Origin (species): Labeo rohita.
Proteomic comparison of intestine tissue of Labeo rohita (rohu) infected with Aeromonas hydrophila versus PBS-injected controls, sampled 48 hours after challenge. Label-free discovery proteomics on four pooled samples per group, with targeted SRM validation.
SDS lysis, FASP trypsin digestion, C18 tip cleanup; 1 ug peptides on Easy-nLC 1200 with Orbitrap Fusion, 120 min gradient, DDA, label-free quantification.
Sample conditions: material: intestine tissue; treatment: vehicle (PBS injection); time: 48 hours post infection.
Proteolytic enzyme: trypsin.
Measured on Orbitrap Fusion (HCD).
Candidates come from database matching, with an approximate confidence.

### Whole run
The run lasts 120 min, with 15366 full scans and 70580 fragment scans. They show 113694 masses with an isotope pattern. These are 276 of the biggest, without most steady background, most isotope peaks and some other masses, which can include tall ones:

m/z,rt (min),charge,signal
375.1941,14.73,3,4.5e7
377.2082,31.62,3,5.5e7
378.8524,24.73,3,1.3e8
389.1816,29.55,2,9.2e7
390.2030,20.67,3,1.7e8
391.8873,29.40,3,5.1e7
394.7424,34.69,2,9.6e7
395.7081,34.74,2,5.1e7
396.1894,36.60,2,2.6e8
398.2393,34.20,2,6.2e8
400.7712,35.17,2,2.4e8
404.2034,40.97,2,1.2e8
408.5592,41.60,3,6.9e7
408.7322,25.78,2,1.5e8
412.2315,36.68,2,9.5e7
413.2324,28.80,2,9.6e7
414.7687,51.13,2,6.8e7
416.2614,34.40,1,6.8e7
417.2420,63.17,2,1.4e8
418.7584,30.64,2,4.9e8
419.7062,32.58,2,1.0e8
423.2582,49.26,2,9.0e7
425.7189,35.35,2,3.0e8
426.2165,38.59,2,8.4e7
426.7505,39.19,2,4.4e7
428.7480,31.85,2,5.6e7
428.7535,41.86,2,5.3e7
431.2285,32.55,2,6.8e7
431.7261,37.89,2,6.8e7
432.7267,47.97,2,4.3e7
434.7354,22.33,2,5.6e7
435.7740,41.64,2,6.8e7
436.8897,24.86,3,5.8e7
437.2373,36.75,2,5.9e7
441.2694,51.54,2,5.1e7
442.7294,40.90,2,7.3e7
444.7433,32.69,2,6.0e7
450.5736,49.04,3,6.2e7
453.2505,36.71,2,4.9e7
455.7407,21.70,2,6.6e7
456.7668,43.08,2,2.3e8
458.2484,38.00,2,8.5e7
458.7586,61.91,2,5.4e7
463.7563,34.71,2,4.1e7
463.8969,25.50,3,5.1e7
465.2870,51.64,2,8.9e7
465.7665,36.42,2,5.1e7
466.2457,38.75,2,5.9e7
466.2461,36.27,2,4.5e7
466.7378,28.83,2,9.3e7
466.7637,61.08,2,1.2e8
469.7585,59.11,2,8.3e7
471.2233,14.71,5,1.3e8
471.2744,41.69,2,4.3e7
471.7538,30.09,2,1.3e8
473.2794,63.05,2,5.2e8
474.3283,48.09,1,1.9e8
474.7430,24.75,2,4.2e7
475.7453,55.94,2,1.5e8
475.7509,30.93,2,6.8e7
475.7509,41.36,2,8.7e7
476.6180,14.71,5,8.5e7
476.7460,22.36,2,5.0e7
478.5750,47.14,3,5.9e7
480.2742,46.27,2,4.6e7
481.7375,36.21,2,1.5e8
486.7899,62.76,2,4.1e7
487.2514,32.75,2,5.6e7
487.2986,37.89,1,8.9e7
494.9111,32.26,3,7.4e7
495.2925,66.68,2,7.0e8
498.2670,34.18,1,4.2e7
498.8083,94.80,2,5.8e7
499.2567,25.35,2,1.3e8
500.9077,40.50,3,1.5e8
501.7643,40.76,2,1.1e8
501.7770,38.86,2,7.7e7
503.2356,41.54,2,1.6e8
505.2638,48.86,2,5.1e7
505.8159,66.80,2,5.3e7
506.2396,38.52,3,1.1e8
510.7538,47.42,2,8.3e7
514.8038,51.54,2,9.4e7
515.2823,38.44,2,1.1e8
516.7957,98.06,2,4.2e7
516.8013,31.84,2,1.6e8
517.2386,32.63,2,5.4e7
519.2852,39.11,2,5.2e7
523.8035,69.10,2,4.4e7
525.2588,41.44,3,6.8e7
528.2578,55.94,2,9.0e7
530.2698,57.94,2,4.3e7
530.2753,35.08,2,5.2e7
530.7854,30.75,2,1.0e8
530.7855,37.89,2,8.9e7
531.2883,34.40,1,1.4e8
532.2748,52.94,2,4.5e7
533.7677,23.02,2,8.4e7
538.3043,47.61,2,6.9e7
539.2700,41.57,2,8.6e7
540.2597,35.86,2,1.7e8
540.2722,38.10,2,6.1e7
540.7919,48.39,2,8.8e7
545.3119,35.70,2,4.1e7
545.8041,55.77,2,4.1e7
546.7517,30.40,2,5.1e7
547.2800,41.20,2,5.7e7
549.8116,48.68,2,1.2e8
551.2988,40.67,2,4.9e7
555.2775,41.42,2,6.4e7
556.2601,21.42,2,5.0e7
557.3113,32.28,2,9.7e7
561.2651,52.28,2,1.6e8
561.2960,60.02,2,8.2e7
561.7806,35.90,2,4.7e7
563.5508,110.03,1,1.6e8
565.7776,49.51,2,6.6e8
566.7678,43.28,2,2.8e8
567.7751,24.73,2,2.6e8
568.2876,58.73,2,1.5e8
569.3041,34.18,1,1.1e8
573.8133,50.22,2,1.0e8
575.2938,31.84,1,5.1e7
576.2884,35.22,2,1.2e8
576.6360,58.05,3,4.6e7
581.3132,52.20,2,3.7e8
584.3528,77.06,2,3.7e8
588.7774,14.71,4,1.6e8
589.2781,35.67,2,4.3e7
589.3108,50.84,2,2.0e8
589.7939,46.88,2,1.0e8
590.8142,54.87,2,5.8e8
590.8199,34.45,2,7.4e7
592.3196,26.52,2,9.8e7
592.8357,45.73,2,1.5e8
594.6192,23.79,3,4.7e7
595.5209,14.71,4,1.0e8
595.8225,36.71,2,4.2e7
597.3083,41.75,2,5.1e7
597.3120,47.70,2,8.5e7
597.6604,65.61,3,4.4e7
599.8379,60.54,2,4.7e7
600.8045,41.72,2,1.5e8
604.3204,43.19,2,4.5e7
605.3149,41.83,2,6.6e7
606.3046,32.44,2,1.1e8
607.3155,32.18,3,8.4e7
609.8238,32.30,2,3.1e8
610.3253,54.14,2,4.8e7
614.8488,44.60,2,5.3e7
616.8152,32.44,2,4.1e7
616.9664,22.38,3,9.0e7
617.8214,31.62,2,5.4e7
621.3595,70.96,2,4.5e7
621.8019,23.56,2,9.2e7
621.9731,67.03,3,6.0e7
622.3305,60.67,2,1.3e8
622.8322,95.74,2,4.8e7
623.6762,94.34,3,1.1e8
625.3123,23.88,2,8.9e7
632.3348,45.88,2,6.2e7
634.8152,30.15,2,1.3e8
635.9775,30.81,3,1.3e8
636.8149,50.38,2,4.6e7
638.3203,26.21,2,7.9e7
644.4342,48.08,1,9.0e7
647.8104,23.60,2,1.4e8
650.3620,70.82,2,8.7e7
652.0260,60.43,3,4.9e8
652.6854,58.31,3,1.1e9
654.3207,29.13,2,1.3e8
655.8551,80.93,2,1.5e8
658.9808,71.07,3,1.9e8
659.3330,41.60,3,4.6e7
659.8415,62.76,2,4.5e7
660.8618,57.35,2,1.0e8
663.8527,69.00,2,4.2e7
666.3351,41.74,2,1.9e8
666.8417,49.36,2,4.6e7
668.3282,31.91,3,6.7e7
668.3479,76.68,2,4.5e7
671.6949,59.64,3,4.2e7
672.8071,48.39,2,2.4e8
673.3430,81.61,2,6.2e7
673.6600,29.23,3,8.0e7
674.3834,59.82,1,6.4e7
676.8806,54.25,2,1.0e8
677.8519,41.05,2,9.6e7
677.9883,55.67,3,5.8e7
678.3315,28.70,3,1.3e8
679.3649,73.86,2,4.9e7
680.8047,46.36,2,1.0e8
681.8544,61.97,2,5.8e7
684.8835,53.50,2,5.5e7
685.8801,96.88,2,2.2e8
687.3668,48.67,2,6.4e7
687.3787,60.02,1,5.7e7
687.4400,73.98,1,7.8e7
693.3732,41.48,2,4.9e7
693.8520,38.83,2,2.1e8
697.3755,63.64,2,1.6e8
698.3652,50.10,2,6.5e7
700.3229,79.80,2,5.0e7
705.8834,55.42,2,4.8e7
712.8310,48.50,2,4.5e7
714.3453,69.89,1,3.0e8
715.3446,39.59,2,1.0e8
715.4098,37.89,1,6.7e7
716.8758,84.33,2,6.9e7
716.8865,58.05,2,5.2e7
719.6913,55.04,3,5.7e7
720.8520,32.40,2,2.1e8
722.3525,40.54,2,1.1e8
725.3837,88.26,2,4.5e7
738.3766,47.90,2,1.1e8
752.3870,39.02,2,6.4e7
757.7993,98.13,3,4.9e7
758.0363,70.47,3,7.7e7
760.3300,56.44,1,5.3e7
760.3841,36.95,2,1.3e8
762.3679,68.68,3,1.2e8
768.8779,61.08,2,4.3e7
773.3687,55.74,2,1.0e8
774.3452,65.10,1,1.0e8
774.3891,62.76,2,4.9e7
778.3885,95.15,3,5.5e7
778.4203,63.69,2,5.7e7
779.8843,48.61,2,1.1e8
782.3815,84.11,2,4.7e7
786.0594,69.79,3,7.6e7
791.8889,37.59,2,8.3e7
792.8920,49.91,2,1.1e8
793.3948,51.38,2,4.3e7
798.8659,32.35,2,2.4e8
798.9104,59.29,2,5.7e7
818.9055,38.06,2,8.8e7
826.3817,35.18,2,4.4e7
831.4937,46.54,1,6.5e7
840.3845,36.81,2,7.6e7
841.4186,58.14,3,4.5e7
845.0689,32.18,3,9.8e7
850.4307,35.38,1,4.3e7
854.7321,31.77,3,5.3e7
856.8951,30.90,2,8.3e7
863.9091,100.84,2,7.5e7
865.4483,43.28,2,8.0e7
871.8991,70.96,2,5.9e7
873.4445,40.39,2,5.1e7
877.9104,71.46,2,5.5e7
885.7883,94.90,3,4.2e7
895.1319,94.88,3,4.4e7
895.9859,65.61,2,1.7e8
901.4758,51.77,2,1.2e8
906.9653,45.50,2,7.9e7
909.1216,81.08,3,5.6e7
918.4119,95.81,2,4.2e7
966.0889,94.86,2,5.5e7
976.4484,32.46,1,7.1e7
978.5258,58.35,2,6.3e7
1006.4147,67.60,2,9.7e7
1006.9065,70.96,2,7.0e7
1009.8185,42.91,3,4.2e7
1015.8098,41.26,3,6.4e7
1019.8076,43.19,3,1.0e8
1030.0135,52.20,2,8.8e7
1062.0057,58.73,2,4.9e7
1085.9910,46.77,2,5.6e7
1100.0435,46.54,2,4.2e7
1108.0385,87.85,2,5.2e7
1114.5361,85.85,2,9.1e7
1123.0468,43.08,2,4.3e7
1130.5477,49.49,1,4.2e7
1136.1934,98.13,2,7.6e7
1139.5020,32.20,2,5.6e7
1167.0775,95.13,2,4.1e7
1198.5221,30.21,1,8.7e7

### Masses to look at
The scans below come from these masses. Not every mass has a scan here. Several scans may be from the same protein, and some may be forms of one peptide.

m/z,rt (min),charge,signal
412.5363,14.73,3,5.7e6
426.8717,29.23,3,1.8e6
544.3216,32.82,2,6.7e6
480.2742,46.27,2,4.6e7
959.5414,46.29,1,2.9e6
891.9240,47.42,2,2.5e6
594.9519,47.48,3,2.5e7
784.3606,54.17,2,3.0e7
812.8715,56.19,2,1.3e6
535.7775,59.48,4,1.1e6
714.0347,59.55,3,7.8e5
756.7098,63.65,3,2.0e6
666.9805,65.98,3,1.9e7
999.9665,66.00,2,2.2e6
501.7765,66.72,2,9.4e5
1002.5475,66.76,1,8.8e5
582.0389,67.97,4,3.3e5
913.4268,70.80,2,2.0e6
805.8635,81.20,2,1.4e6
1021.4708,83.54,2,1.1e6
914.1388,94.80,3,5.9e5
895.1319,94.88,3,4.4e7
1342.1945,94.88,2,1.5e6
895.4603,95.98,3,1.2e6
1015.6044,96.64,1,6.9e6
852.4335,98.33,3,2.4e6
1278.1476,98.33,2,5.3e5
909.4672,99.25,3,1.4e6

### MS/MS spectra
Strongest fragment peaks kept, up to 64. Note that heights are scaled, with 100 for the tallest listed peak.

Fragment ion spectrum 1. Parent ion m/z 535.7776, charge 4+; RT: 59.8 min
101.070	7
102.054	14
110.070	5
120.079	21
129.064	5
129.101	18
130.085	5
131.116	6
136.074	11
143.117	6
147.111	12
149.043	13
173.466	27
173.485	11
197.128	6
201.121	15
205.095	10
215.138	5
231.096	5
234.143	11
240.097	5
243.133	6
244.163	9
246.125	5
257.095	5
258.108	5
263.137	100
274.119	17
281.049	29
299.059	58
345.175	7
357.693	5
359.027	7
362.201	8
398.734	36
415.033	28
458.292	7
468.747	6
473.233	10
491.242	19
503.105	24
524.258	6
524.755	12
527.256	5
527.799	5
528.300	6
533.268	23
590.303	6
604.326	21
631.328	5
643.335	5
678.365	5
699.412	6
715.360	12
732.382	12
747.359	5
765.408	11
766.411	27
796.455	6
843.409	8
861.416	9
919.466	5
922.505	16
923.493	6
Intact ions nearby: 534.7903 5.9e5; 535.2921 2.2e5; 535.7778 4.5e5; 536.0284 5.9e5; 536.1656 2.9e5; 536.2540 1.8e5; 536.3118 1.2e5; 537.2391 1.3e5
Ranking:
1. QKHTQALEELTEQLEQSK (high)
Protein: Myosin-11-like isoform X1 (ROHU_015601, A0A498NNZ3)
Peaks accounted for: 147.111 = y(1) | 234.143 = y(2) | 362.201 = y(3) | 491.242 = y(4) | 246.125 = y(4)++ | 604.326 = y(5) | 732.382 = y(6) | 861.416 = y(7) | 468.747 = b(8)++ | 533.268 = b(9)++ | 129.101 = y(1)-H2O | 130.085 = y(1)-NH3 | 345.175 = y(3)-NH3 | 473.233 = y(4)-H2O | 715.360 = y(6)-NH3 | 357.693 = y(6)-H2O++ | 843.409 = y(7)-H2O | 120.079 = b(2)-H2O++ | 919.466 = b(8)-NH3 | 524.258 = b(9)-H2O++ | 524.755 = b(9)-NH3++ | 631.328 = b(11)-H2O++ | 101.070 = a(1) | 102.054 = imm E | 110.070 = imm H

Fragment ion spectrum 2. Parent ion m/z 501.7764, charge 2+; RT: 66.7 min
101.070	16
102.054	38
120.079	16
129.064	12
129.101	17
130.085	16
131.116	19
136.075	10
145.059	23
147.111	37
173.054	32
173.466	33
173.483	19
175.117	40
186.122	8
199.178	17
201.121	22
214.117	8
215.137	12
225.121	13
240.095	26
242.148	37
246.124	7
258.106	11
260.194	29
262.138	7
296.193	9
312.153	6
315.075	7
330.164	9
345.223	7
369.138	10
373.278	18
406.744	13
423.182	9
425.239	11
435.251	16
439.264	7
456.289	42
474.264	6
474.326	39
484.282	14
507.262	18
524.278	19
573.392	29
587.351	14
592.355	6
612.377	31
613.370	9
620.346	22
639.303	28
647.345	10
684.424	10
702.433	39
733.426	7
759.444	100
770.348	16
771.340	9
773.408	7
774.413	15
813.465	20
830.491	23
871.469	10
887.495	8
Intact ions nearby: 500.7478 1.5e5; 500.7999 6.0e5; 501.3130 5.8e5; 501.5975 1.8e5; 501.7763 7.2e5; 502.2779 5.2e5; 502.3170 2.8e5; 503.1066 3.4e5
Ranking:
1. [+43.0058]-EQEVTLLK (fairly high)
Protein: Myosin-11-like isoform X1 (ROHU_015601, A0A498NNZ3)
Peaks accounted for: 147.111 = y(1) | 260.194 = y(2) | 373.278 = y(3) | 474.326 = y(4) | 573.392 = y(5) | 702.433 = y(6) | 830.491 = y(7) | 173.054 = b(1) | 129.101 = y(1)-H2O | 130.085 = y(1)-NH3 | 684.424 = y(6)-H2O | 813.465 = y(7)-NH3 | 406.744 = y(7)-H2O++ | 145.059 = a(1) | 312.153 = internal EVT-H2O | 330.164 = internal EVT | 101.070 = imm Q | 102.054 = imm E

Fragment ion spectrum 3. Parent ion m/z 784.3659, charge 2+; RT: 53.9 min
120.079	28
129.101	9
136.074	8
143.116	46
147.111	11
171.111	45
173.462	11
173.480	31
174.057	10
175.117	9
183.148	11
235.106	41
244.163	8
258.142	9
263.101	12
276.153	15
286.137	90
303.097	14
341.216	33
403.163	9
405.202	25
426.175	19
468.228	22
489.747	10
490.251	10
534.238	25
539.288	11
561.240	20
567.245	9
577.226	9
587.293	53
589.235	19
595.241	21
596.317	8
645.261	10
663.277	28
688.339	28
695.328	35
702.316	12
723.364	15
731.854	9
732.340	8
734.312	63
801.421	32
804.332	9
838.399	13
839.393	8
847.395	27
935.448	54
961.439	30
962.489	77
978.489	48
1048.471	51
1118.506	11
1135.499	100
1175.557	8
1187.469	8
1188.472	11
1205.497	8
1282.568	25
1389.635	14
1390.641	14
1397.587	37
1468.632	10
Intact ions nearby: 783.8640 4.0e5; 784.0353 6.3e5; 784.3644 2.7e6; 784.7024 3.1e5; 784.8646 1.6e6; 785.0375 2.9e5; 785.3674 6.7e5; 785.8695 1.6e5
Ranking:
1. VADFSSNLAEEEEK (fairly high)
Protein: Myosin-11-like isoform X1 (ROHU_015601, A0A498NNZ3)
Peaks accounted for: 147.111 = y(1) | 276.153 = y(2) | 534.238 = y(4) | 663.277 = y(5) | 734.312 = y(6) | 847.395 = y(7) | 961.439 = y(8) | 1048.471 = y(9) | 1135.499 = y(10) | 1282.568 = y(11) | 1397.587 = y(12) | 1468.632 = y(13) | 171.111 = b(2) | 286.137 = b(3) | 129.101 = y(1)-H2O | 645.261 = y(5)-H2O | 143.116 = a(2) | 258.142 = a(3) | 235.106 = internal FS | 263.101 = internal DF | 120.079 = imm F

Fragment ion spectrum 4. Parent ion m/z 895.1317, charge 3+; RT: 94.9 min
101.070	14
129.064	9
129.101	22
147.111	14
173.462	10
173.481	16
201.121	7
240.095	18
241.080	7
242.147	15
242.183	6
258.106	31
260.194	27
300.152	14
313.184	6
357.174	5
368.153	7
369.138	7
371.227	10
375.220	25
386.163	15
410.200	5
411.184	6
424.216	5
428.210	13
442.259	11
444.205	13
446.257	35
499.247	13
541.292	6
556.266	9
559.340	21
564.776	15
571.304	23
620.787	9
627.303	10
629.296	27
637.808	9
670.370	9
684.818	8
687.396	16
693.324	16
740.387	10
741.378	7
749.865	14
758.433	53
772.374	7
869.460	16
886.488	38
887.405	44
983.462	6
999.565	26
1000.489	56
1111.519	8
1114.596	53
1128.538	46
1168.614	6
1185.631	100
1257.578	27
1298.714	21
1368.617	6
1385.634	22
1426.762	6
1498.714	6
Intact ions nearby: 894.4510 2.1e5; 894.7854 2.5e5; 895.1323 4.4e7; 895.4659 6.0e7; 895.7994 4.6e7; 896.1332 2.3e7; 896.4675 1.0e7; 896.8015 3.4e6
Ranking:
1. KLEAESNDLQEQIADLQAQIADLK (high)
Protein: Myosin-11-like isoform X1 (ROHU_015601, A0A498NNZ3)
Peaks accounted for: 147.111 = y(1) | 260.194 = y(2) | 375.220 = y(3) | 446.257 = y(4) | 559.340 = y(5) | 687.396 = y(6) | 758.433 = y(7) | 886.488 = y(8) | 999.565 = y(9) | 1114.596 = y(10) | 1185.631 = y(11) | 1298.714 = y(12) | 1426.762 = y(13) | 242.183 = b(2) | 371.227 = b(3) | 442.259 = b(4) | 571.304 = b(5) | 772.374 = b(7) | 887.405 = b(8) | 444.205 = b(8)++ | 1000.489 = b(9) | 1128.538 = b(10) | 564.776 = b(10)++ | 1257.578 = b(11) | 629.296 = b(11)++ | 1385.634 = b(12) | 693.324 = b(12)++ | 1498.714 = b(13) | 749.865 = b(13)++ | 129.101 = y(1)-H2O | 670.370 = y(6)-NH3 | 869.460 = y(8)-NH3 | 1168.614 = y(11)-NH3 | 983.462 = b(9)-NH3 | 1111.519 = b(10)-NH3 | 556.266 = b(10)-NH3++ | 620.787 = b(11)-NH3++ | 1368.617 = b(12)-NH3 | 684.818 = b(12)-NH3++ | 240.095 = internal QE-H2O | 242.147 = internal LQ | 258.106 = internal QE | 300.152 = internal IAD | 313.184 = internal QIA | 357.174 = internal DLQ | 368.153 = internal QEQ-H2O | 386.163 = internal QEQ | 428.210 = internal QIAD | 499.247 = internal LQEQ | 101.070 = imm Q

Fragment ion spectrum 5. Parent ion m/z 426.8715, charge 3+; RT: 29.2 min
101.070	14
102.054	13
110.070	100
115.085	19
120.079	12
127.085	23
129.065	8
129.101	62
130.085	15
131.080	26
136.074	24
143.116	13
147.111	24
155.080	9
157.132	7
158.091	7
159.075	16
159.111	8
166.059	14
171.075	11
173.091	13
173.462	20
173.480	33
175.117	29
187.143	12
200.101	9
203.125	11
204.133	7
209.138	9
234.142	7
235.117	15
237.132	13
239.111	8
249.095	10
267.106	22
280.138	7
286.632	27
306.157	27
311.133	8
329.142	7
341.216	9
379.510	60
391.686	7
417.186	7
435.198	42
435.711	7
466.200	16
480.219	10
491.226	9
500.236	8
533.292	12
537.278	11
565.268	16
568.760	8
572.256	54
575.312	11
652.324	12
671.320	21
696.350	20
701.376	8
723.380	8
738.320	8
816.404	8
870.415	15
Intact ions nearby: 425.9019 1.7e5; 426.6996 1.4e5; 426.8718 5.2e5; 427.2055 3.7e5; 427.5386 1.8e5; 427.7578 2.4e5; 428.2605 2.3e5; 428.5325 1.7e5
Ranking:
1. [+43.0058]-VHEAQVHEMR (fairly high)
Protein: Myosin-11-like isoform X1 (ROHU_015601, A0A498NNZ3)
Peaks accounted for: 175.117 = y(1) | 306.157 = y(2) | 435.198 = y(3) | 572.256 = y(4) | 286.632 = y(4)++ | 671.320 = y(5) | 870.415 = y(7) | 435.711 = y(7)++ | 500.236 = y(8)++ | 568.760 = y(9)++ | 379.510 = y(9)+++ | 280.138 = b(2) | 480.219 = b(4) | 158.091 = y(1)-NH3 | 417.186 = y(3)-H2O | 391.686 = y(6)-NH3++ | 491.226 = y(8)-H2O++ | 115.085 = a(1) | 311.133 = internal EAQ-H2O | 329.142 = internal EAQ | 466.200 = internal HEAQ | 101.070 = imm Q | 102.054 = imm E | 110.070 = imm H

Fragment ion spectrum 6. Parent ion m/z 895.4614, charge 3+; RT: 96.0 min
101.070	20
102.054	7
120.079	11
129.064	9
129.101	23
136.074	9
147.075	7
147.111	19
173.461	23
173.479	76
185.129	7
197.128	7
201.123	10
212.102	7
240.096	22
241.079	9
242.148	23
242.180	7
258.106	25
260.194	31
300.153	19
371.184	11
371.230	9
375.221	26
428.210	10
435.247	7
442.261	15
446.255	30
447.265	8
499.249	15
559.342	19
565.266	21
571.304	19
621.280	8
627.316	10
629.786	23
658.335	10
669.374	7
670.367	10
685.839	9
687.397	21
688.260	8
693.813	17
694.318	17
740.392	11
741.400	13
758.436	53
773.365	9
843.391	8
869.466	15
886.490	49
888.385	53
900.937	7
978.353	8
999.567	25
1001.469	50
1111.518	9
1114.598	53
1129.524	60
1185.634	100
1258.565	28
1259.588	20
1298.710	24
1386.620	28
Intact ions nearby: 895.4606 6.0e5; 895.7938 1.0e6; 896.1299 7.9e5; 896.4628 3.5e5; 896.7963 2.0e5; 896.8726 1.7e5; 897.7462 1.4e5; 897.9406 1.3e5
Compared with scan 4, the neutral mass is about 0.99 Da heavier. Shared peaks include scan 4's y(5), y(6), y(7), y(8), y(9), y(10), y(11) and y(12). Shifted by that mass, divided by the ion's charge: scan 4's b(7) to 773.365, b(8) to 888.385, b(9) to 1001.469, b(10) to 1129.524, b(10)++ to 565.266.
Ranking:
1. KLEAESN[+0.9840]DLQEQIADLQAQIADLK (high)
Protein: Myosin-11-like isoform X1 (ROHU_015601, A0A498NNZ3)
Peaks accounted for: 147.111 = y(1) | 260.194 = y(2) | 375.221 = y(3) | 446.255 = y(4) | 559.342 = y(5) | 687.397 = y(6) | 758.436 = y(7) | 886.490 = y(8) | 999.567 = y(9) | 1114.598 = y(10) | 1185.634 = y(11) | 1298.710 = y(12) | 242.180 = b(2) | 371.230 = b(3) | 442.261 = b(4) | 571.304 = b(5) | 658.335 = b(6) | 773.365 = b(7) | 888.385 = b(8) | 1001.469 = b(9) | 1129.524 = b(10) | 565.266 = b(10)++ | 1258.565 = b(11) | 629.786 = b(11)++ | 1386.620 = b(12) | 693.813 = b(12)++ | 843.391 = b(15)++ | 129.101 = y(1)-H2O | 670.367 = y(6)-NH3 | 741.400 = y(7)-NH3 | 869.466 = y(8)-NH3 | 1111.518 = b(10)-H2O | 621.280 = b(11)-NH3++ | 240.096 = internal QE-H2O | 242.148 = internal LQ | 258.106 = internal QE | 300.153 = internal IAD | 428.210 = internal QIAD | 499.249 = internal LQEQ | 101.070 = imm Q | 102.054 = imm E | 694.318 = b(12)++ isotope

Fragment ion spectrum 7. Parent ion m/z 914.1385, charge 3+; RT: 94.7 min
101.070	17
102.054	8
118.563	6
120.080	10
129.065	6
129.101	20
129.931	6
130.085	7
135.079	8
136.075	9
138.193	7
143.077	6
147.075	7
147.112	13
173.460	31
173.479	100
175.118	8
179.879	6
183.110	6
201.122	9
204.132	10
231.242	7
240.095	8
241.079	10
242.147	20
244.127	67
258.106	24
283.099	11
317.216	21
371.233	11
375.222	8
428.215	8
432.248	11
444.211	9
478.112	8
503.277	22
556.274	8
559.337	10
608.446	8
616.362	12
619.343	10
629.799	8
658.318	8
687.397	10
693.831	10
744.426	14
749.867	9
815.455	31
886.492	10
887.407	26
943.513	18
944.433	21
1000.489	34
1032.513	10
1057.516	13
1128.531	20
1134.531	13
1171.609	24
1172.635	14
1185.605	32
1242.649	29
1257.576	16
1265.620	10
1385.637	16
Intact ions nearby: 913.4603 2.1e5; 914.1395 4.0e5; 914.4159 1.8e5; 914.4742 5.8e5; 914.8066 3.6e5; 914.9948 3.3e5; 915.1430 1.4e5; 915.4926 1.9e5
Ranking:
1. KLEAESNDLQEQIADLQAQIADLK[+57.0215] (very low)
2. KLEAESNDLQEQIADLQAQIAD[+57.0215]LK (very low)
Protein: Myosin-11-like isoform X1 (ROHU_015601, A0A498NNZ3), if the peptide is right
Peaks accounted for under the best match: 204.132 = y(1) | 317.216 = y(2) | 432.248 = y(3) | 503.277 = y(4) | 616.362 = y(5) | 744.426 = y(6) | 815.455 = y(7) | 943.513 = y(8) | 1171.609 = y(10) | 1242.649 = y(11) | 1185.605 = y(21)++ | 371.233 = b(3) | 887.407 = b(8) | 444.211 = b(8)++ | 1000.489 = b(9) | 1128.531 = b(10) | 1257.576 = b(11) | 1385.637 = b(12) | 749.867 = b(13)++ | 556.274 = b(10)-NH3++ | 101.070 = imm Q | 102.054 = imm E

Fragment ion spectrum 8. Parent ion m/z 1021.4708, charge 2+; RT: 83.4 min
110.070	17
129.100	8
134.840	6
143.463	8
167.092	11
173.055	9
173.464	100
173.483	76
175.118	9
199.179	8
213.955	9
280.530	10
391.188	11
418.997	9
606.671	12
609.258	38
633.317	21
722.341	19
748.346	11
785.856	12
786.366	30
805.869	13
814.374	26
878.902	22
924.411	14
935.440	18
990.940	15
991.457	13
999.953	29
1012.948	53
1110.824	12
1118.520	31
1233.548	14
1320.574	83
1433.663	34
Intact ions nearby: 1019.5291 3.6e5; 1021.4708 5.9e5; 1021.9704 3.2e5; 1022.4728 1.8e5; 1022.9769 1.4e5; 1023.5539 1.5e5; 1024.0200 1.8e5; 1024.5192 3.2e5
Ranking:
1. [+43.0058]-ELEGHISDLQEDLESER (fairly high)
Protein: Myosin-11-like isoform X1 (ROHU_015601, A0A498NNZ3)
Peaks accounted for: 175.118 = y(1) | 391.188 = y(3) | 633.317 = y(5) | 748.346 = y(6) | 1118.520 = y(9) | 1233.548 = y(10) | 1320.574 = y(11) | 1433.663 = y(12) | 785.856 = y(13)++ | 814.374 = y(14)++ | 878.902 = y(15)++ | 935.440 = y(16)++ | 173.055 = b(1) | 609.258 = b(5) | 722.341 = b(6) | 924.411 = b(8) | 805.869 = y(14)-NH3++ | 1012.948 = parent-NH3++ | 110.070 = imm H

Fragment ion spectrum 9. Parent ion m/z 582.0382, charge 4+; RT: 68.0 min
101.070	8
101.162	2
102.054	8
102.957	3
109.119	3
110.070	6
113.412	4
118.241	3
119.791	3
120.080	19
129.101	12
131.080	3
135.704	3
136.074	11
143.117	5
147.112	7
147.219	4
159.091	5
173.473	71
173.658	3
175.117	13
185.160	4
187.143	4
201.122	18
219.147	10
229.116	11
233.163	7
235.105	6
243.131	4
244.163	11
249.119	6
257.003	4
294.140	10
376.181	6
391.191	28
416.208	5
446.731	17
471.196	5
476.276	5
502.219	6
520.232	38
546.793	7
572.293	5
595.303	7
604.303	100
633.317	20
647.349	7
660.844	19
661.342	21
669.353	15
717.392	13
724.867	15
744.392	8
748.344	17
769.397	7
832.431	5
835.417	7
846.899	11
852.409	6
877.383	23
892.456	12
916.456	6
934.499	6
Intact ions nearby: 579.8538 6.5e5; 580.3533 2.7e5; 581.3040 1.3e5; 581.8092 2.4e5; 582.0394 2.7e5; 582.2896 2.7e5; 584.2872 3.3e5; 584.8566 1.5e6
Ranking:
1. [+57.0215]-IRELEGHISDLQEDLESER (low)
2. IRELEGH[+57.0215]ISDLQEDLESER (very low)
Protein: Myosin-11-like isoform X1 (ROHU_015601, A0A498NNZ3), if the peptide is right
Peaks accounted for under the best match: 175.117 = y(1) | 391.191 = y(3) | 520.232 = y(4) | 633.317 = y(5) | 748.344 = y(6) | 877.383 = y(7) | 892.456 = b(7) | 446.731 = b(7)++ | 546.793 = b(9)++ | 604.303 = b(10)++ | 660.844 = b(11)++ | 724.867 = b(12)++ | 846.899 = b(14)++ | 502.219 = y(4)-H2O | 595.303 = b(10)-H2O++ | 143.117 = a(1) | 201.122 = internal IS | 229.116 = internal DL | 243.131 = internal EL | 101.070 = imm Q | 102.054 = imm E | 110.070 = imm H | 661.342 = b(11)++ isotope

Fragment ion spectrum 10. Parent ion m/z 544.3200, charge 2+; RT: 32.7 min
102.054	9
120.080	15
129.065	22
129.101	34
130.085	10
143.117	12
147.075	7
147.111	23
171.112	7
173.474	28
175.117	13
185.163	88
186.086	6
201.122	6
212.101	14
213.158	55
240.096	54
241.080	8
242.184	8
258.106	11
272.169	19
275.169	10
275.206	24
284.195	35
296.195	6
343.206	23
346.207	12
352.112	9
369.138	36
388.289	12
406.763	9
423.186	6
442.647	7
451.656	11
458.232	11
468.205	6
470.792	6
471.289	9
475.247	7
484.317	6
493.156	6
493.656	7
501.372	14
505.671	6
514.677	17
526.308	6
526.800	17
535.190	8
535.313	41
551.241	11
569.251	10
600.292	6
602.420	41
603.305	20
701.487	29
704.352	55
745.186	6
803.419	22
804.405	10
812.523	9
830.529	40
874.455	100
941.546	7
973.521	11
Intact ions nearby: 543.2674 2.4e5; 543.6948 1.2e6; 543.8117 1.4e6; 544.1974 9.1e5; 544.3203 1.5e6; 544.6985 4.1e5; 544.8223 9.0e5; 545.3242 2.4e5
Ranking:
1. EQEVTLLKK (high)
Protein: Myosin-11-like isoform X1 (ROHU_015601, A0A498NNZ3)
Peaks accounted for: 147.111 = y(1) | 275.206 = y(2) | 388.289 = y(3) | 501.372 = y(4) | 602.420 = y(5) | 701.487 = y(6) | 830.529 = y(7) | 258.106 = b(2) | 129.101 = y(1)-H2O | 130.085 = y(1)-NH3 | 812.523 = y(7)-H2O | 406.763 = y(7)-H2O++ | 470.792 = y(8)-H2O++ | 240.096 = b(2)-H2O | 241.080 = b(2)-NH3 | 369.138 = b(3)-H2O | 468.205 = b(4)-H2O | 569.251 = b(5)-H2O | 102.054 = a(1) | 535.313 = parent-H2O++
Probably mixed in: IVAVTGAEAQK/2 at m/z 543.81, with 213.158 = b(2) | 275.169 = y(2) | 284.195 = b(3) | 346.207 = y(3) | 475.247 = y(4) | 603.305 = y(6) | 704.352 = y(7) | 803.419 = y(8) | 874.455 = y(9) | 973.521 = y(10)

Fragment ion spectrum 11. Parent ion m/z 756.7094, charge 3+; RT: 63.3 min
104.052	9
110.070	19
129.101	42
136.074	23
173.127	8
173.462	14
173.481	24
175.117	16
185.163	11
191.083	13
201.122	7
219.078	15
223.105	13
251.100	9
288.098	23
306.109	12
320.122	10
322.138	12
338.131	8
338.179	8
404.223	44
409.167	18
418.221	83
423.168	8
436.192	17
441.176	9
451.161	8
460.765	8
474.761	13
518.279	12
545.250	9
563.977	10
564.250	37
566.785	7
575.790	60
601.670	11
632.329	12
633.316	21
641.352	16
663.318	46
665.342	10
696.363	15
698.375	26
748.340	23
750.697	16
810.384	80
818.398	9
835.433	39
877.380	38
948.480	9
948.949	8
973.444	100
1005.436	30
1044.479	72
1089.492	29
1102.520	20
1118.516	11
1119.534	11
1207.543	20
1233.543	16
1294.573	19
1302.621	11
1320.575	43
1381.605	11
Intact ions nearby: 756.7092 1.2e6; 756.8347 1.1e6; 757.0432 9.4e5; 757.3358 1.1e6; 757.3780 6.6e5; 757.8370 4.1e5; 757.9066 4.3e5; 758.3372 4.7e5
Relative to scan 8, the neutral mass is about 226.18 Da heavier. Shared peaks include that scan's y(1), y(5), y(6), y(9), y(10) and y(11). Shifted by that mass: that scan's b(5) to 835.433 (b(7) here).
Ranking:
1. IRELEGHISDLQEDLESER (high)
Protein: Myosin-11-like isoform X1 (ROHU_015601, A0A498NNZ3)
Peaks accounted for: 175.117 = y(1) | 633.316 = y(5) | 748.340 = y(6) | 877.380 = y(7) | 1005.436 = y(8) | 1118.516 = y(9) | 1233.543 = y(10) | 1320.575 = y(11) | 641.352 = b(5) | 698.375 = b(6) | 835.433 = b(7) | 418.221 = b(7)++ | 474.761 = b(8)++ | 518.279 = b(9)++ | 575.790 = b(10)++ | 632.329 = b(11)++ | 696.363 = b(12)++ | 818.398 = b(14)++ | 566.785 = b(10)-H2O++ | 750.697 = parent-H2O+++ | 338.179 = internal HIS | 110.070 = imm H

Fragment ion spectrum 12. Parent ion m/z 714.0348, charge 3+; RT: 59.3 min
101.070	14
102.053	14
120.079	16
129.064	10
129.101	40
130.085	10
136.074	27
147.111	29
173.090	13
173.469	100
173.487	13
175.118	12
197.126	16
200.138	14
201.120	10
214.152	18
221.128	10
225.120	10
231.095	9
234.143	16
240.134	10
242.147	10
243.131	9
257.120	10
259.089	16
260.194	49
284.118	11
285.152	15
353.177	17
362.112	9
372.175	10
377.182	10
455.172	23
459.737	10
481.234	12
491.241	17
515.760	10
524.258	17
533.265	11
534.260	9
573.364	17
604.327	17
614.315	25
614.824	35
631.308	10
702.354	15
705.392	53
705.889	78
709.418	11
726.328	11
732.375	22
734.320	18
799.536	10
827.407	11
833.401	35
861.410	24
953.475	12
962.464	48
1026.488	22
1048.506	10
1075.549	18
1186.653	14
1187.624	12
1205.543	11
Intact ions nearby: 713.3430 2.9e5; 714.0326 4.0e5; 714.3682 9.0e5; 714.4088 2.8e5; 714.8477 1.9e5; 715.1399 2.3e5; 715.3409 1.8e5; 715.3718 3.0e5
Same neutral mass as scan 1, at another charge and at about the same time. Shared peaks include scan 1's b(9)++, y(1), y(2), y(4), y(5), y(6) and y(7).
Ranking:
1. QKHTQALEELTEQLEQSK (fairly high)
Protein: Myosin-11-like isoform X1 (ROHU_015601, A0A498NNZ3)
Peaks accounted for: 147.111 = y(1) | 234.143 = y(2) | 491.241 = y(4) | 604.327 = y(5) | 732.375 = y(6) | 861.410 = y(7) | 962.464 = y(8) | 1075.549 = y(9) | 533.265 = b(9)++ | 129.101 = y(1)-H2O | 130.085 = y(1)-NH3 | 173.090 = y(3)-NH3++ | 240.134 = b(2)-NH3 | 120.079 = b(2)-H2O++ | 459.737 = b(8)-H2O++ | 1048.506 = b(9)-NH3 | 524.258 = b(9)-H2O++ | 101.070 = a(1) | 372.175 = internal LEE | 102.053 = imm E

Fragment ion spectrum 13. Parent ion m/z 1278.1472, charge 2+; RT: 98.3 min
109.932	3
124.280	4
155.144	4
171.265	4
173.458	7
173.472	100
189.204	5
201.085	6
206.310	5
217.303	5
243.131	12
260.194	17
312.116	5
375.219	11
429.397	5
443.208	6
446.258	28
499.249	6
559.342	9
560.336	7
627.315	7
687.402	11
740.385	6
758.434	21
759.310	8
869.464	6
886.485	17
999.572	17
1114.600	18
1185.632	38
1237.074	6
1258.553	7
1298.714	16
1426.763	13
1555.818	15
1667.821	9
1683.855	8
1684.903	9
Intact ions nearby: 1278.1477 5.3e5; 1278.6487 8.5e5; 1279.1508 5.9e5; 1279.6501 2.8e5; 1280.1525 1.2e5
Compared with scan 4, this peptide measures about 128.09 Da lighter. The peaks in common include that scan's y(6), y(7), y(8), y(9), y(10), y(11), y(12) and y(13). Shifted by that mass: that scan's b(3) to 243.131 (b(2) here), b(5) to 443.208 (b(4) here), b(8) to 759.310 (b(7) here).
Ranking:
1. LEAESNDLQEQIADLQAQIADLK (high)
Protein: Myosin-11-like isoform X1 (ROHU_015601, A0A498NNZ3)
Peaks accounted for: 260.194 = y(2) | 375.219 = y(3) | 446.258 = y(4) | 559.342 = y(5) | 687.402 = y(6) | 758.434 = y(7) | 886.485 = y(8) | 999.572 = y(9) | 1114.600 = y(10) | 1185.632 = y(11) | 1298.714 = y(12) | 1426.763 = y(13) | 1555.818 = y(14) | 1683.855 = y(15) | 243.131 = b(2) | 443.208 = b(4) | 759.310 = b(7) | 869.464 = y(8)-NH3 | 201.085 = internal EA | 499.249 = internal LQEQ

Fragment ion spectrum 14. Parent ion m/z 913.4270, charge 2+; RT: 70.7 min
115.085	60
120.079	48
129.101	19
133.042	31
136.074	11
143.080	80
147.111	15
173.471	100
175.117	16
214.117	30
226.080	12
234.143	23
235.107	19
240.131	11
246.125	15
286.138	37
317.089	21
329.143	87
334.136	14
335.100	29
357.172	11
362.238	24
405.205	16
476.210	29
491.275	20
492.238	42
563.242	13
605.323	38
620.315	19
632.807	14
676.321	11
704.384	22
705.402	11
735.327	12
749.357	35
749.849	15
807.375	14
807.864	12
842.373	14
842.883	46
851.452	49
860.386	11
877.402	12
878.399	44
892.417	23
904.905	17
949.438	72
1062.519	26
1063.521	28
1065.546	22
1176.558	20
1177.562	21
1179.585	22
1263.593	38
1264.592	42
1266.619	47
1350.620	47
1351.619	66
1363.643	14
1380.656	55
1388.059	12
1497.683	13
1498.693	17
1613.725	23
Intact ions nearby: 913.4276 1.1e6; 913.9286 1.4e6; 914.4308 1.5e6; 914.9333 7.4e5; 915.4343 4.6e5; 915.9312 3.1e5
Ranking:
1. [+43.0058]-VADFSSNLAEEEEKSK (fairly high)
Protein: Myosin-11-like isoform X1 (ROHU_015601, A0A498NNZ3)
Peaks accounted for: 147.111 = y(1) | 234.143 = y(2) | 362.238 = y(3) | 491.275 = y(4) | 620.315 = y(5) | 749.357 = y(6) | 878.399 = y(7) | 949.438 = y(8) | 1062.519 = y(9) | 1176.558 = y(10) | 1263.593 = y(11) | 1350.620 = y(12) | 1497.683 = y(13) | 842.373 = y(15)++ | 143.080 = b(1) | 214.117 = b(2) | 329.143 = b(3) | 476.210 = b(4) | 563.242 = b(5) | 877.402 = b(8) | 129.101 = y(1)-H2O | 115.085 = a(1) | 904.905 = parent-NH3++ | 235.107 = internal FS | 334.136 = internal ADF | 120.079 = imm F | 1063.521 = y(9) isotope | 1177.562 = y(10) isotope | 1264.592 = y(11) isotope | 1351.619 = y(12) isotope | 1498.693 = y(13) isotope

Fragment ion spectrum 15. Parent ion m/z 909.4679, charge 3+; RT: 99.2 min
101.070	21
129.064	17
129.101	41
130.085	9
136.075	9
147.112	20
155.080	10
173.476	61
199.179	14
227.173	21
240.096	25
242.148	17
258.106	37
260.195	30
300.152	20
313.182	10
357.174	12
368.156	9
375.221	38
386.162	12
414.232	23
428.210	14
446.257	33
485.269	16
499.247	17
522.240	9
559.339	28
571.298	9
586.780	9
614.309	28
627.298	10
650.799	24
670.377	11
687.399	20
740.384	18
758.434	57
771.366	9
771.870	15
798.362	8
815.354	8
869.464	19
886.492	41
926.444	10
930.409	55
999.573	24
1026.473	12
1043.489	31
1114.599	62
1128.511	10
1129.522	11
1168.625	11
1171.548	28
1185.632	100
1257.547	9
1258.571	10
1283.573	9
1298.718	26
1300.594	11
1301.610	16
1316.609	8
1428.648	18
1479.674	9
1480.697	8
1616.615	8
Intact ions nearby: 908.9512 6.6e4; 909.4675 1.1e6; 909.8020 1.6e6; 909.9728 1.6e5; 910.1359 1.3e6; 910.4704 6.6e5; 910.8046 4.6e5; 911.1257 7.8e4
Compared with scan 4, the neutral mass is about 43.01 Da heavier. Recurring here: scan 4's y(5), y(6), y(7), y(8), y(9), y(10), y(11) and y(12). Moved by the same mass: scan 4's b(3) to 414.232, b(4) to 485.269, b(5) to 614.309, b(8) to 930.409, b(9) to 1043.489.
Ranking:
1. [+43.0058]-KLEAESNDLQEQIADLQAQIADLK (medium)
Protein: Myosin-11-like isoform X1 (ROHU_015601, A0A498NNZ3), if the peptide is right
Peaks accounted for: 147.112 = y(1) | 260.195 = y(2) | 375.221 = y(3) | 446.257 = y(4) | 559.339 = y(5) | 687.399 = y(6) | 758.434 = y(7) | 886.492 = y(8) | 999.573 = y(9) | 1114.599 = y(10) | 1185.632 = y(11) | 1298.718 = y(12) | 414.232 = b(3) | 485.269 = b(4) | 614.309 = b(5) | 930.409 = b(8) | 1043.489 = b(9) | 1171.548 = b(10) | 1300.594 = b(11) | 650.799 = b(11)++ | 1428.648 = b(12) | 771.366 = b(13)++ | 129.101 = y(1)-H2O | 130.085 = y(1)-NH3 | 670.377 = y(6)-NH3 | 869.464 = y(8)-NH3 | 798.362 = b(7)-NH3 | 1026.473 = b(9)-NH3 | 1283.573 = b(11)-NH3 | 240.096 = internal QE-H2O | 242.148 = internal LQ | 258.106 = internal QE | 300.152 = internal IAD | 313.182 = internal QIA | 357.174 = internal DLQ | 368.156 = internal QEQ-H2O | 386.162 = internal QEQ | 428.210 = internal QIAD | 499.247 = internal LQEQ | 101.070 = imm Q | 771.870 = b(13)++ isotope

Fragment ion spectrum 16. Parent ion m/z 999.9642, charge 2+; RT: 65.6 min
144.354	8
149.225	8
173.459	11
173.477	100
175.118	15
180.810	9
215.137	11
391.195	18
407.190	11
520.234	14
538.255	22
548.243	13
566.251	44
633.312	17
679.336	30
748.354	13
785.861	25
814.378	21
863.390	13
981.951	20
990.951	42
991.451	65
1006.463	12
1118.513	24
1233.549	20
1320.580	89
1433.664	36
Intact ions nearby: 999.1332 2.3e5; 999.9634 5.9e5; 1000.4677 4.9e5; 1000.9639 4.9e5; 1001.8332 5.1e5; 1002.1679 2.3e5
Relative to scan 8, this peptide measures about 43.01 Da lighter. Shared peaks include that scan's y(5), y(6), y(9), y(10), y(11), y(12), y(13)++ and y(14)++. Moved by the same mass: that scan's b(5) to 566.251, b(6) to 679.336.
Ranking:
1. ELEGHISDLQEDLESER (high)
Protein: Myosin-11-like isoform X1 (ROHU_015601, A0A498NNZ3)
Peaks accounted for: 175.118 = y(1) | 391.195 = y(3) | 520.234 = y(4) | 633.312 = y(5) | 748.354 = y(6) | 1118.513 = y(9) | 1233.549 = y(10) | 1320.580 = y(11) | 1433.664 = y(12) | 785.861 = y(13)++ | 814.378 = y(14)++ | 566.251 = b(5) | 679.336 = b(6) | 548.243 = b(5)-H2O | 863.390 = b(8)-H2O | 215.137 = a(2) | 538.255 = a(5) | 990.951 = parent-H2O++ | 991.451 = parent-NH3++

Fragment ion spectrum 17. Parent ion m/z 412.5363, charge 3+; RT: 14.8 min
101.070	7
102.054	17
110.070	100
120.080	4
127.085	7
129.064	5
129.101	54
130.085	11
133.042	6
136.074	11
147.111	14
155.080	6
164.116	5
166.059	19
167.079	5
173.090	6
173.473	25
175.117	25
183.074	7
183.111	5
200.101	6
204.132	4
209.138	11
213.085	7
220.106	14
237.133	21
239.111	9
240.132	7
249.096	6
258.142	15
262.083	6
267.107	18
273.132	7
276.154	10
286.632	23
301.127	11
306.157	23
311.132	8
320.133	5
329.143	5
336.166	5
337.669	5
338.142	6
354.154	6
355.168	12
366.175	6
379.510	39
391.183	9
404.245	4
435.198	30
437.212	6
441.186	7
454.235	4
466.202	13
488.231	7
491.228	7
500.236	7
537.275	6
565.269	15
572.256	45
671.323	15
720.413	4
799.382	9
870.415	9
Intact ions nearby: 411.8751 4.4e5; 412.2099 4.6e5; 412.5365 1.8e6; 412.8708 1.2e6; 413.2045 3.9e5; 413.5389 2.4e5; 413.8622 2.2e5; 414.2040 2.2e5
Against scan 5, the neutral mass is about 43.01 Da lighter. Shared peaks include scan 5's y(2), y(3), y(4), y(4)++, y(5), y(7), y(8)++ and y(9)+++. Shifted by that mass: scan 5's b(2) to 237.133, b(4) to 437.212.
Ranking:
1. VHEAQVHEMR (high)
Protein: Myosin-11-like isoform X1 (ROHU_015601, A0A498NNZ3)
Peaks accounted for: 175.117 = y(1) | 306.157 = y(2) | 435.198 = y(3) | 572.256 = y(4) | 286.632 = y(4)++ | 671.323 = y(5) | 336.166 = y(5)++ | 799.382 = y(6) | 870.415 = y(7) | 500.236 = y(8)++ | 379.510 = y(9)+++ | 237.133 = b(2) | 366.175 = b(3) | 437.212 = b(4) | 565.269 = b(5) | 491.228 = y(8)-H2O++ | 209.138 = a(2) | 537.275 = a(5) | 200.101 = internal AQ | 239.111 = internal HE-CO | 249.096 = internal HE-H2O | 267.107 = internal HE | 311.132 = internal EAQ-H2O | 320.133 = internal HEA-H2O | 329.143 = internal EAQ | 338.142 = internal HEA | 466.202 = internal HEAQ | 101.070 = imm Q | 102.054 = imm E | 110.070 = imm H

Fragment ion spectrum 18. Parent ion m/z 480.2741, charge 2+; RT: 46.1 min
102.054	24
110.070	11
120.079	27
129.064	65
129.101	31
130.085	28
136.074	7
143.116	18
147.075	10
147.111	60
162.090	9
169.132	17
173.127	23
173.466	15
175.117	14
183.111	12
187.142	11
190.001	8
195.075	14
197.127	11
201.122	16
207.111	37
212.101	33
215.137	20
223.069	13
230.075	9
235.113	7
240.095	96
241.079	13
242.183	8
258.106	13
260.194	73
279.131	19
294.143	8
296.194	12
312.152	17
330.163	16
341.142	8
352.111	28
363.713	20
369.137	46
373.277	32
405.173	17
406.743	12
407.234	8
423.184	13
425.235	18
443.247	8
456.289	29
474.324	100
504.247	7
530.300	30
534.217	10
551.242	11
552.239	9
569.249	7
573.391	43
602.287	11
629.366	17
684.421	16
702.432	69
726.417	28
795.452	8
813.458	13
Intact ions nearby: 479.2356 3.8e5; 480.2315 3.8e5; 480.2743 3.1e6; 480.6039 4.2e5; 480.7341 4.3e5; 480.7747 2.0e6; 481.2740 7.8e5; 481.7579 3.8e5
Compared with scan 2, this peptide measures about 43.00 Da lighter. Recurring here: that scan's y(1), y(2), y(3), y(4), y(5) and y(6).
Ranking:
1. EQEVTLLK (high)
Protein: Myosin-11-like isoform X1 (ROHU_015601, A0A498NNZ3)
Peaks accounted for: 147.111 = y(1) | 260.194 = y(2) | 373.277 = y(3) | 474.324 = y(4) | 573.391 = y(5) | 702.432 = y(6) | 258.106 = b(2) | 129.101 = y(1)-H2O | 130.085 = y(1)-NH3 | 242.183 = y(2)-H2O | 684.421 = y(6)-H2O | 813.458 = y(7)-NH3 | 406.743 = y(7)-H2O++ | 407.234 = y(7)-NH3++ | 240.095 = b(2)-H2O | 241.079 = b(2)-NH3 | 369.137 = b(3)-H2O | 569.249 = b(5)-H2O | 102.054 = a(1) | 173.127 = internal VT-CO | 183.111 = internal VT-H2O | 187.142 = internal TL-CO | 197.127 = internal TL-H2O | 201.122 = internal VT | 215.137 = internal TL | 312.152 = internal EVT-H2O | 330.163 = internal EVT | 443.247 = internal EVTL

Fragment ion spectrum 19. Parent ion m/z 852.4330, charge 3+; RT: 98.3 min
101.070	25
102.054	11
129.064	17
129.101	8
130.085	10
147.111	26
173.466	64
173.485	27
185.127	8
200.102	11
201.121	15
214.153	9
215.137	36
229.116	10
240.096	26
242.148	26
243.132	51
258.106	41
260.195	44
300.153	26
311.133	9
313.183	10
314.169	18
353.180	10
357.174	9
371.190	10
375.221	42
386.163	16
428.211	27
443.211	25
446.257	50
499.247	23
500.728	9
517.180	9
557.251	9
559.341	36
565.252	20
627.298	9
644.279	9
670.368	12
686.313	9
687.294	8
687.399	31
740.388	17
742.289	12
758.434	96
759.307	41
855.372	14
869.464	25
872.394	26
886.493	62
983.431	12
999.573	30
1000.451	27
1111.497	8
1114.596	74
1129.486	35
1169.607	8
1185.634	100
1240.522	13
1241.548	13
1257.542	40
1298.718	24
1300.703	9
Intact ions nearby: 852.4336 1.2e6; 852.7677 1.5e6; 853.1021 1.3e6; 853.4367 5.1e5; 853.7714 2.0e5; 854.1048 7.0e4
Same neutral mass as scan 13, in a different charge state and at about the same time. Recurring here: that scan's y(5), y(6), y(7), y(8), y(9), y(10), y(11) and y(12).
Ranking:
1. LEAESNDLQEQIADLQAQIADLK (high)
Protein: Myosin-11-like isoform X1 (ROHU_015601, A0A498NNZ3)
Peaks accounted for: 147.111 = y(1) | 260.195 = y(2) | 375.221 = y(3) | 446.257 = y(4) | 559.341 = y(5) | 687.399 = y(6) | 758.434 = y(7) | 886.493 = y(8) | 999.573 = y(9) | 1114.596 = y(10) | 1185.634 = y(11) | 1298.718 = y(12) | 243.132 = b(2) | 314.169 = b(3) | 443.211 = b(4) | 644.279 = b(6) | 759.307 = b(7) | 872.394 = b(8) | 1000.451 = b(9) | 1129.486 = b(10) | 1257.542 = b(11) | 129.101 = y(1)-H2O | 130.085 = y(1)-NH3 | 670.368 = y(6)-NH3 | 869.464 = y(8)-NH3 | 742.289 = b(7)-NH3 | 855.372 = b(8)-NH3 | 983.431 = b(9)-NH3 | 1240.522 = b(11)-NH3 | 215.137 = a(2) | 185.127 = internal IA | 200.102 = internal QA | 201.121 = internal DL-CO | 214.153 = internal LQ-CO | 229.116 = internal DL | 240.096 = internal QE-H2O | 242.148 = internal LQ | 258.106 = internal QE | 300.153 = internal IAD | 313.183 = internal QIA | 353.180 = internal LQE-H2O | 357.174 = internal DLQ | 371.190 = internal LQE | 386.163 = internal QEQ | 428.211 = internal QIAD | 499.247 = internal LQEQ | 101.070 = imm Q | 102.054 = imm E

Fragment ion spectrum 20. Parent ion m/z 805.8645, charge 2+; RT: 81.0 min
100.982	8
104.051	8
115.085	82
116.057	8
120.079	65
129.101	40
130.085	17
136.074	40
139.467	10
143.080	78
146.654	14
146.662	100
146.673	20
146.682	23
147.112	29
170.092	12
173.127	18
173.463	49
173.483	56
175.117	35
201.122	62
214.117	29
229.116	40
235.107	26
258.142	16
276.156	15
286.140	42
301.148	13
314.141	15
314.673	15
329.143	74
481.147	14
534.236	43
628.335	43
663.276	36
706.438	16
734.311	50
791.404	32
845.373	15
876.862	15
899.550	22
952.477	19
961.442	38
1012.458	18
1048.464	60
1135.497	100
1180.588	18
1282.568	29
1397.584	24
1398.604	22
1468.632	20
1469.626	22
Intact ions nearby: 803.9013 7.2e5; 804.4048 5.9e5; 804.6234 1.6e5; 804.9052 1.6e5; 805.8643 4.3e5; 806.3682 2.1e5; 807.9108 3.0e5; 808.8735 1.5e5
Compared with scan 3, the neutral mass is about 43.00 Da heavier. Recurring here: scan 3's y(5), y(6), y(8), y(9), y(10), y(11), y(12) and y(13). Shifted by that mass: scan 3's b(3) to 329.143.
Ranking:
1. [+43.0058]-VADFSSNLAEEEEK (fairly high)
Protein: Myosin-11-like isoform X1 (ROHU_015601, A0A498NNZ3)
Peaks accounted for: 147.112 = y(1) | 276.156 = y(2) | 534.236 = y(4) | 663.276 = y(5) | 734.311 = y(6) | 961.442 = y(8) | 1048.464 = y(9) | 1135.497 = y(10) | 1282.568 = y(11) | 1397.584 = y(12) | 1468.632 = y(13) | 143.080 = b(1) | 214.117 = b(2) | 329.143 = b(3) | 129.101 = y(1)-H2O | 130.085 = y(1)-NH3 | 258.142 = y(2)-H2O | 115.085 = a(1) | 301.148 = a(3) | 235.107 = internal FS | 120.079 = imm F | 1469.626 = y(13) isotope

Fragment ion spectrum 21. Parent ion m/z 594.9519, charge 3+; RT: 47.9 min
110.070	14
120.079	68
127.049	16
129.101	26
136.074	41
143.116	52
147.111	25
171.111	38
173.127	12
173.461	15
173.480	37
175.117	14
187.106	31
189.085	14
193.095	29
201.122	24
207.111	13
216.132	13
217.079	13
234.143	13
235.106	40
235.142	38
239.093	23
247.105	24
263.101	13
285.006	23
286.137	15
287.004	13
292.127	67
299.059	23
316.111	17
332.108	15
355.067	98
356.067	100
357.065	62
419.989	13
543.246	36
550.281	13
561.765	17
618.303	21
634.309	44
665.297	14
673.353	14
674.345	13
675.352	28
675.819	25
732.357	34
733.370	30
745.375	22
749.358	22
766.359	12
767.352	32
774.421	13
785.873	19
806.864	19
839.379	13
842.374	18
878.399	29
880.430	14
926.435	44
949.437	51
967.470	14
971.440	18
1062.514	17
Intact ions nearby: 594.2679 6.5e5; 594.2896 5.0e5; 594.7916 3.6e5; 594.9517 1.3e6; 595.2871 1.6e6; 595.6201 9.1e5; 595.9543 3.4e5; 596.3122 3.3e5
Against scan 14, this peptide measures about 43.01 Da lighter. Recurring here: that scan's y(1), y(2), y(6), y(7), y(8), y(9) and y(15)++. Shifted by that mass: that scan's b(2) to 171.111, b(3) to 286.137.
Ranking:
1. VADFSSNLAEEEEKSK (high)
Protein: Myosin-11-like isoform X1 (ROHU_015601, A0A498NNZ3)
Peaks accounted for: 147.111 = y(1) | 234.143 = y(2) | 749.358 = y(6) | 878.399 = y(7) | 949.437 = y(8) | 1062.514 = y(9) | 675.819 = y(12)++ | 806.864 = y(14)++ | 842.374 = y(15)++ | 171.111 = b(2) | 286.137 = b(3) | 129.101 = y(1)-H2O | 216.132 = y(2)-H2O | 143.116 = a(2) | 120.079 = imm F

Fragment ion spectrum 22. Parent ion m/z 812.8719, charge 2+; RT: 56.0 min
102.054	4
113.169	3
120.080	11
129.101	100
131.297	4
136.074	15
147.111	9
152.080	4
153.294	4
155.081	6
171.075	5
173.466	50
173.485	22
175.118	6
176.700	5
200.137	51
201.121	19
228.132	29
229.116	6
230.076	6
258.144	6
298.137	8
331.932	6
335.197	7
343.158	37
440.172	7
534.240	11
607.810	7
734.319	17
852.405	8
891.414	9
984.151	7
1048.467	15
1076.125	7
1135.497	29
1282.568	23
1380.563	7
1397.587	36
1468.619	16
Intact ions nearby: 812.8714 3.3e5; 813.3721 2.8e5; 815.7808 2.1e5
Compared with scan 3, the neutral mass is about 57.01 Da heavier. Shared peaks include that scan's y(1), y(4), y(6), y(9), y(10), y(11), y(12) and y(13). Moved by the same mass: scan 3's b(3) to 343.158.
Ranking:
1. [+57.0215]-VADFSSNLAEEEEK (medium)
Protein: Myosin-11-like isoform X1 (ROHU_015601, A0A498NNZ3), if the peptide is right
Peaks accounted for: 147.111 = y(1) | 534.240 = y(4) | 734.319 = y(6) | 1048.467 = y(9) | 1135.497 = y(10) | 1282.568 = y(11) | 1397.587 = y(12) | 1468.619 = y(13) | 228.132 = b(2) | 343.158 = b(3) | 891.414 = b(8) | 258.144 = y(2)-H2O | 1380.563 = y(12)-NH3 | 129.101 = a(1) | 200.137 = a(2) | 102.054 = imm E | 120.080 = imm F

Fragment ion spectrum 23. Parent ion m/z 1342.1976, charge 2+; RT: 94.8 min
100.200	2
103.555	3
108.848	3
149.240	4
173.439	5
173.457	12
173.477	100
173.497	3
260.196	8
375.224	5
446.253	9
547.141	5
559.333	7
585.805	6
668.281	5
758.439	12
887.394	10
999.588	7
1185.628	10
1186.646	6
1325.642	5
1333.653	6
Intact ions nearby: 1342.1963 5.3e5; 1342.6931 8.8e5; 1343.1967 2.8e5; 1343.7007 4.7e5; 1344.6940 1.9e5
Same neutral mass as scan 4, in a different charge state and at about the same time. Recurring here: scan 4's b(8), y(2), y(3), y(4), y(7), y(9) and y(11).
Ranking:
1. KLEAESNDLQEQIADLQAQIADLK (fairly high)
Protein: Myosin-11-like isoform X1 (ROHU_015601, A0A498NNZ3)
Peaks accounted for: 260.196 = y(2) | 375.224 = y(3) | 446.253 = y(4) | 758.439 = y(7) | 999.588 = y(9) | 1185.628 = y(11) | 887.394 = b(8) | 1333.653 = parent-NH3++

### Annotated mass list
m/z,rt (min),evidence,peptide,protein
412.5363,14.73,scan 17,VHEAQVHEMR,Myosin-11-like isoform X1 (A0A498NNZ3)
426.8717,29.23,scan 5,[+43.0058]-VHEAQVHEMR,Myosin-11-like isoform X1 (A0A498NNZ3)
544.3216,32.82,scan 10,EQEVTLLKK,Myosin-11-like isoform X1 (A0A498NNZ3)
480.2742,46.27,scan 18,EQEVTLLK,Myosin-11-like isoform X1 (A0A498NNZ3)
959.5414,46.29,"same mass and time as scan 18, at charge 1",EQEVTLLK,Myosin-11-like isoform X1 (A0A498NNZ3)
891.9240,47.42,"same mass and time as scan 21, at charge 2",VADFSSNLAEEEEKSK,Myosin-11-like isoform X1 (A0A498NNZ3)
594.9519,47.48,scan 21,VADFSSNLAEEEEKSK,Myosin-11-like isoform X1 (A0A498NNZ3)
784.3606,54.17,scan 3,VADFSSNLAEEEEK,Myosin-11-like isoform X1 (A0A498NNZ3)
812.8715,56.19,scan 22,[+57.0215]-VADFSSNLAEEEEK (uncertain),"Myosin-11-like isoform X1 (A0A498NNZ3), if the peptide is right"
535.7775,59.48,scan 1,QKHTQALEELTEQLEQSK,Myosin-11-like isoform X1 (A0A498NNZ3)
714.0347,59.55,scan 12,QKHTQALEELTEQLEQSK,Myosin-11-like isoform X1 (A0A498NNZ3)
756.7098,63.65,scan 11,IRELEGHISDLQEDLESER,Myosin-11-like isoform X1 (A0A498NNZ3)
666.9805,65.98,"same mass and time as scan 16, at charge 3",ELEGHISDLQEDLESER,Myosin-11-like isoform X1 (A0A498NNZ3)
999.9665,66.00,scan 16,ELEGHISDLQEDLESER,Myosin-11-like isoform X1 (A0A498NNZ3)
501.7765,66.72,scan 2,[+43.0058]-EQEVTLLK,Myosin-11-like isoform X1 (A0A498NNZ3)
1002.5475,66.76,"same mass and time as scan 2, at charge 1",[+43.0058]-EQEVTLLK,Myosin-11-like isoform X1 (A0A498NNZ3)
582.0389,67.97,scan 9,[+57.0215]-IRELEGHISDLQEDLESER (only a guess),"Myosin-11-like isoform X1 (A0A498NNZ3), if the peptide is right"
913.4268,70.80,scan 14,[+43.0058]-VADFSSNLAEEEEKSK,Myosin-11-like isoform X1 (A0A498NNZ3)
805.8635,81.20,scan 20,[+43.0058]-VADFSSNLAEEEEK,Myosin-11-like isoform X1 (A0A498NNZ3)
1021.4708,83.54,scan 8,[+43.0058]-ELEGHISDLQEDLESER,Myosin-11-like isoform X1 (A0A498NNZ3)
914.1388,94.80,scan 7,KLEAESNDLQEQIADLQAQIADLK[+57.0215] (only a guess),"Myosin-11-like isoform X1 (A0A498NNZ3), if the peptide is right"
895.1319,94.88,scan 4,KLEAESNDLQEQIADLQAQIADLK,Myosin-11-like isoform X1 (A0A498NNZ3)
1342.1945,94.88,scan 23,KLEAESNDLQEQIADLQAQIADLK,Myosin-11-like isoform X1 (A0A498NNZ3)
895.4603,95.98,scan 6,KLEAESN[+0.9840]DLQEQIADLQAQIADLK,Myosin-11-like isoform X1 (A0A498NNZ3)
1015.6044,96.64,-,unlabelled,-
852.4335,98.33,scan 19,LEAESNDLQEQIADLQAQIADLK,Myosin-11-like isoform X1 (A0A498NNZ3)
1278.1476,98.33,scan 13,LEAESNDLQEQIADLQAQIADLK,Myosin-11-like isoform X1 (A0A498NNZ3)
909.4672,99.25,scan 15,[+43.0058]-KLEAESNDLQEQIADLQAQIADLK (uncertain),"Myosin-11-like isoform X1 (A0A498NNZ3), if the peptide is right"

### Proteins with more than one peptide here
- Scans 1, 2, 3, 4, 5, 6, 8, 10, 11, 12, 13, 14, 16, 17, 18, 19, 20, 21 and 23: 10 peptides of Myosin-11-like isoform X1 (ROHU_015601, A0A498NNZ3). These scans cover residues 884-899, 935-958, 989-1007, 1049-1057 and 1065-1092 of its 1816 residues. Scans 7, 9, 15 and 22 may belong here too.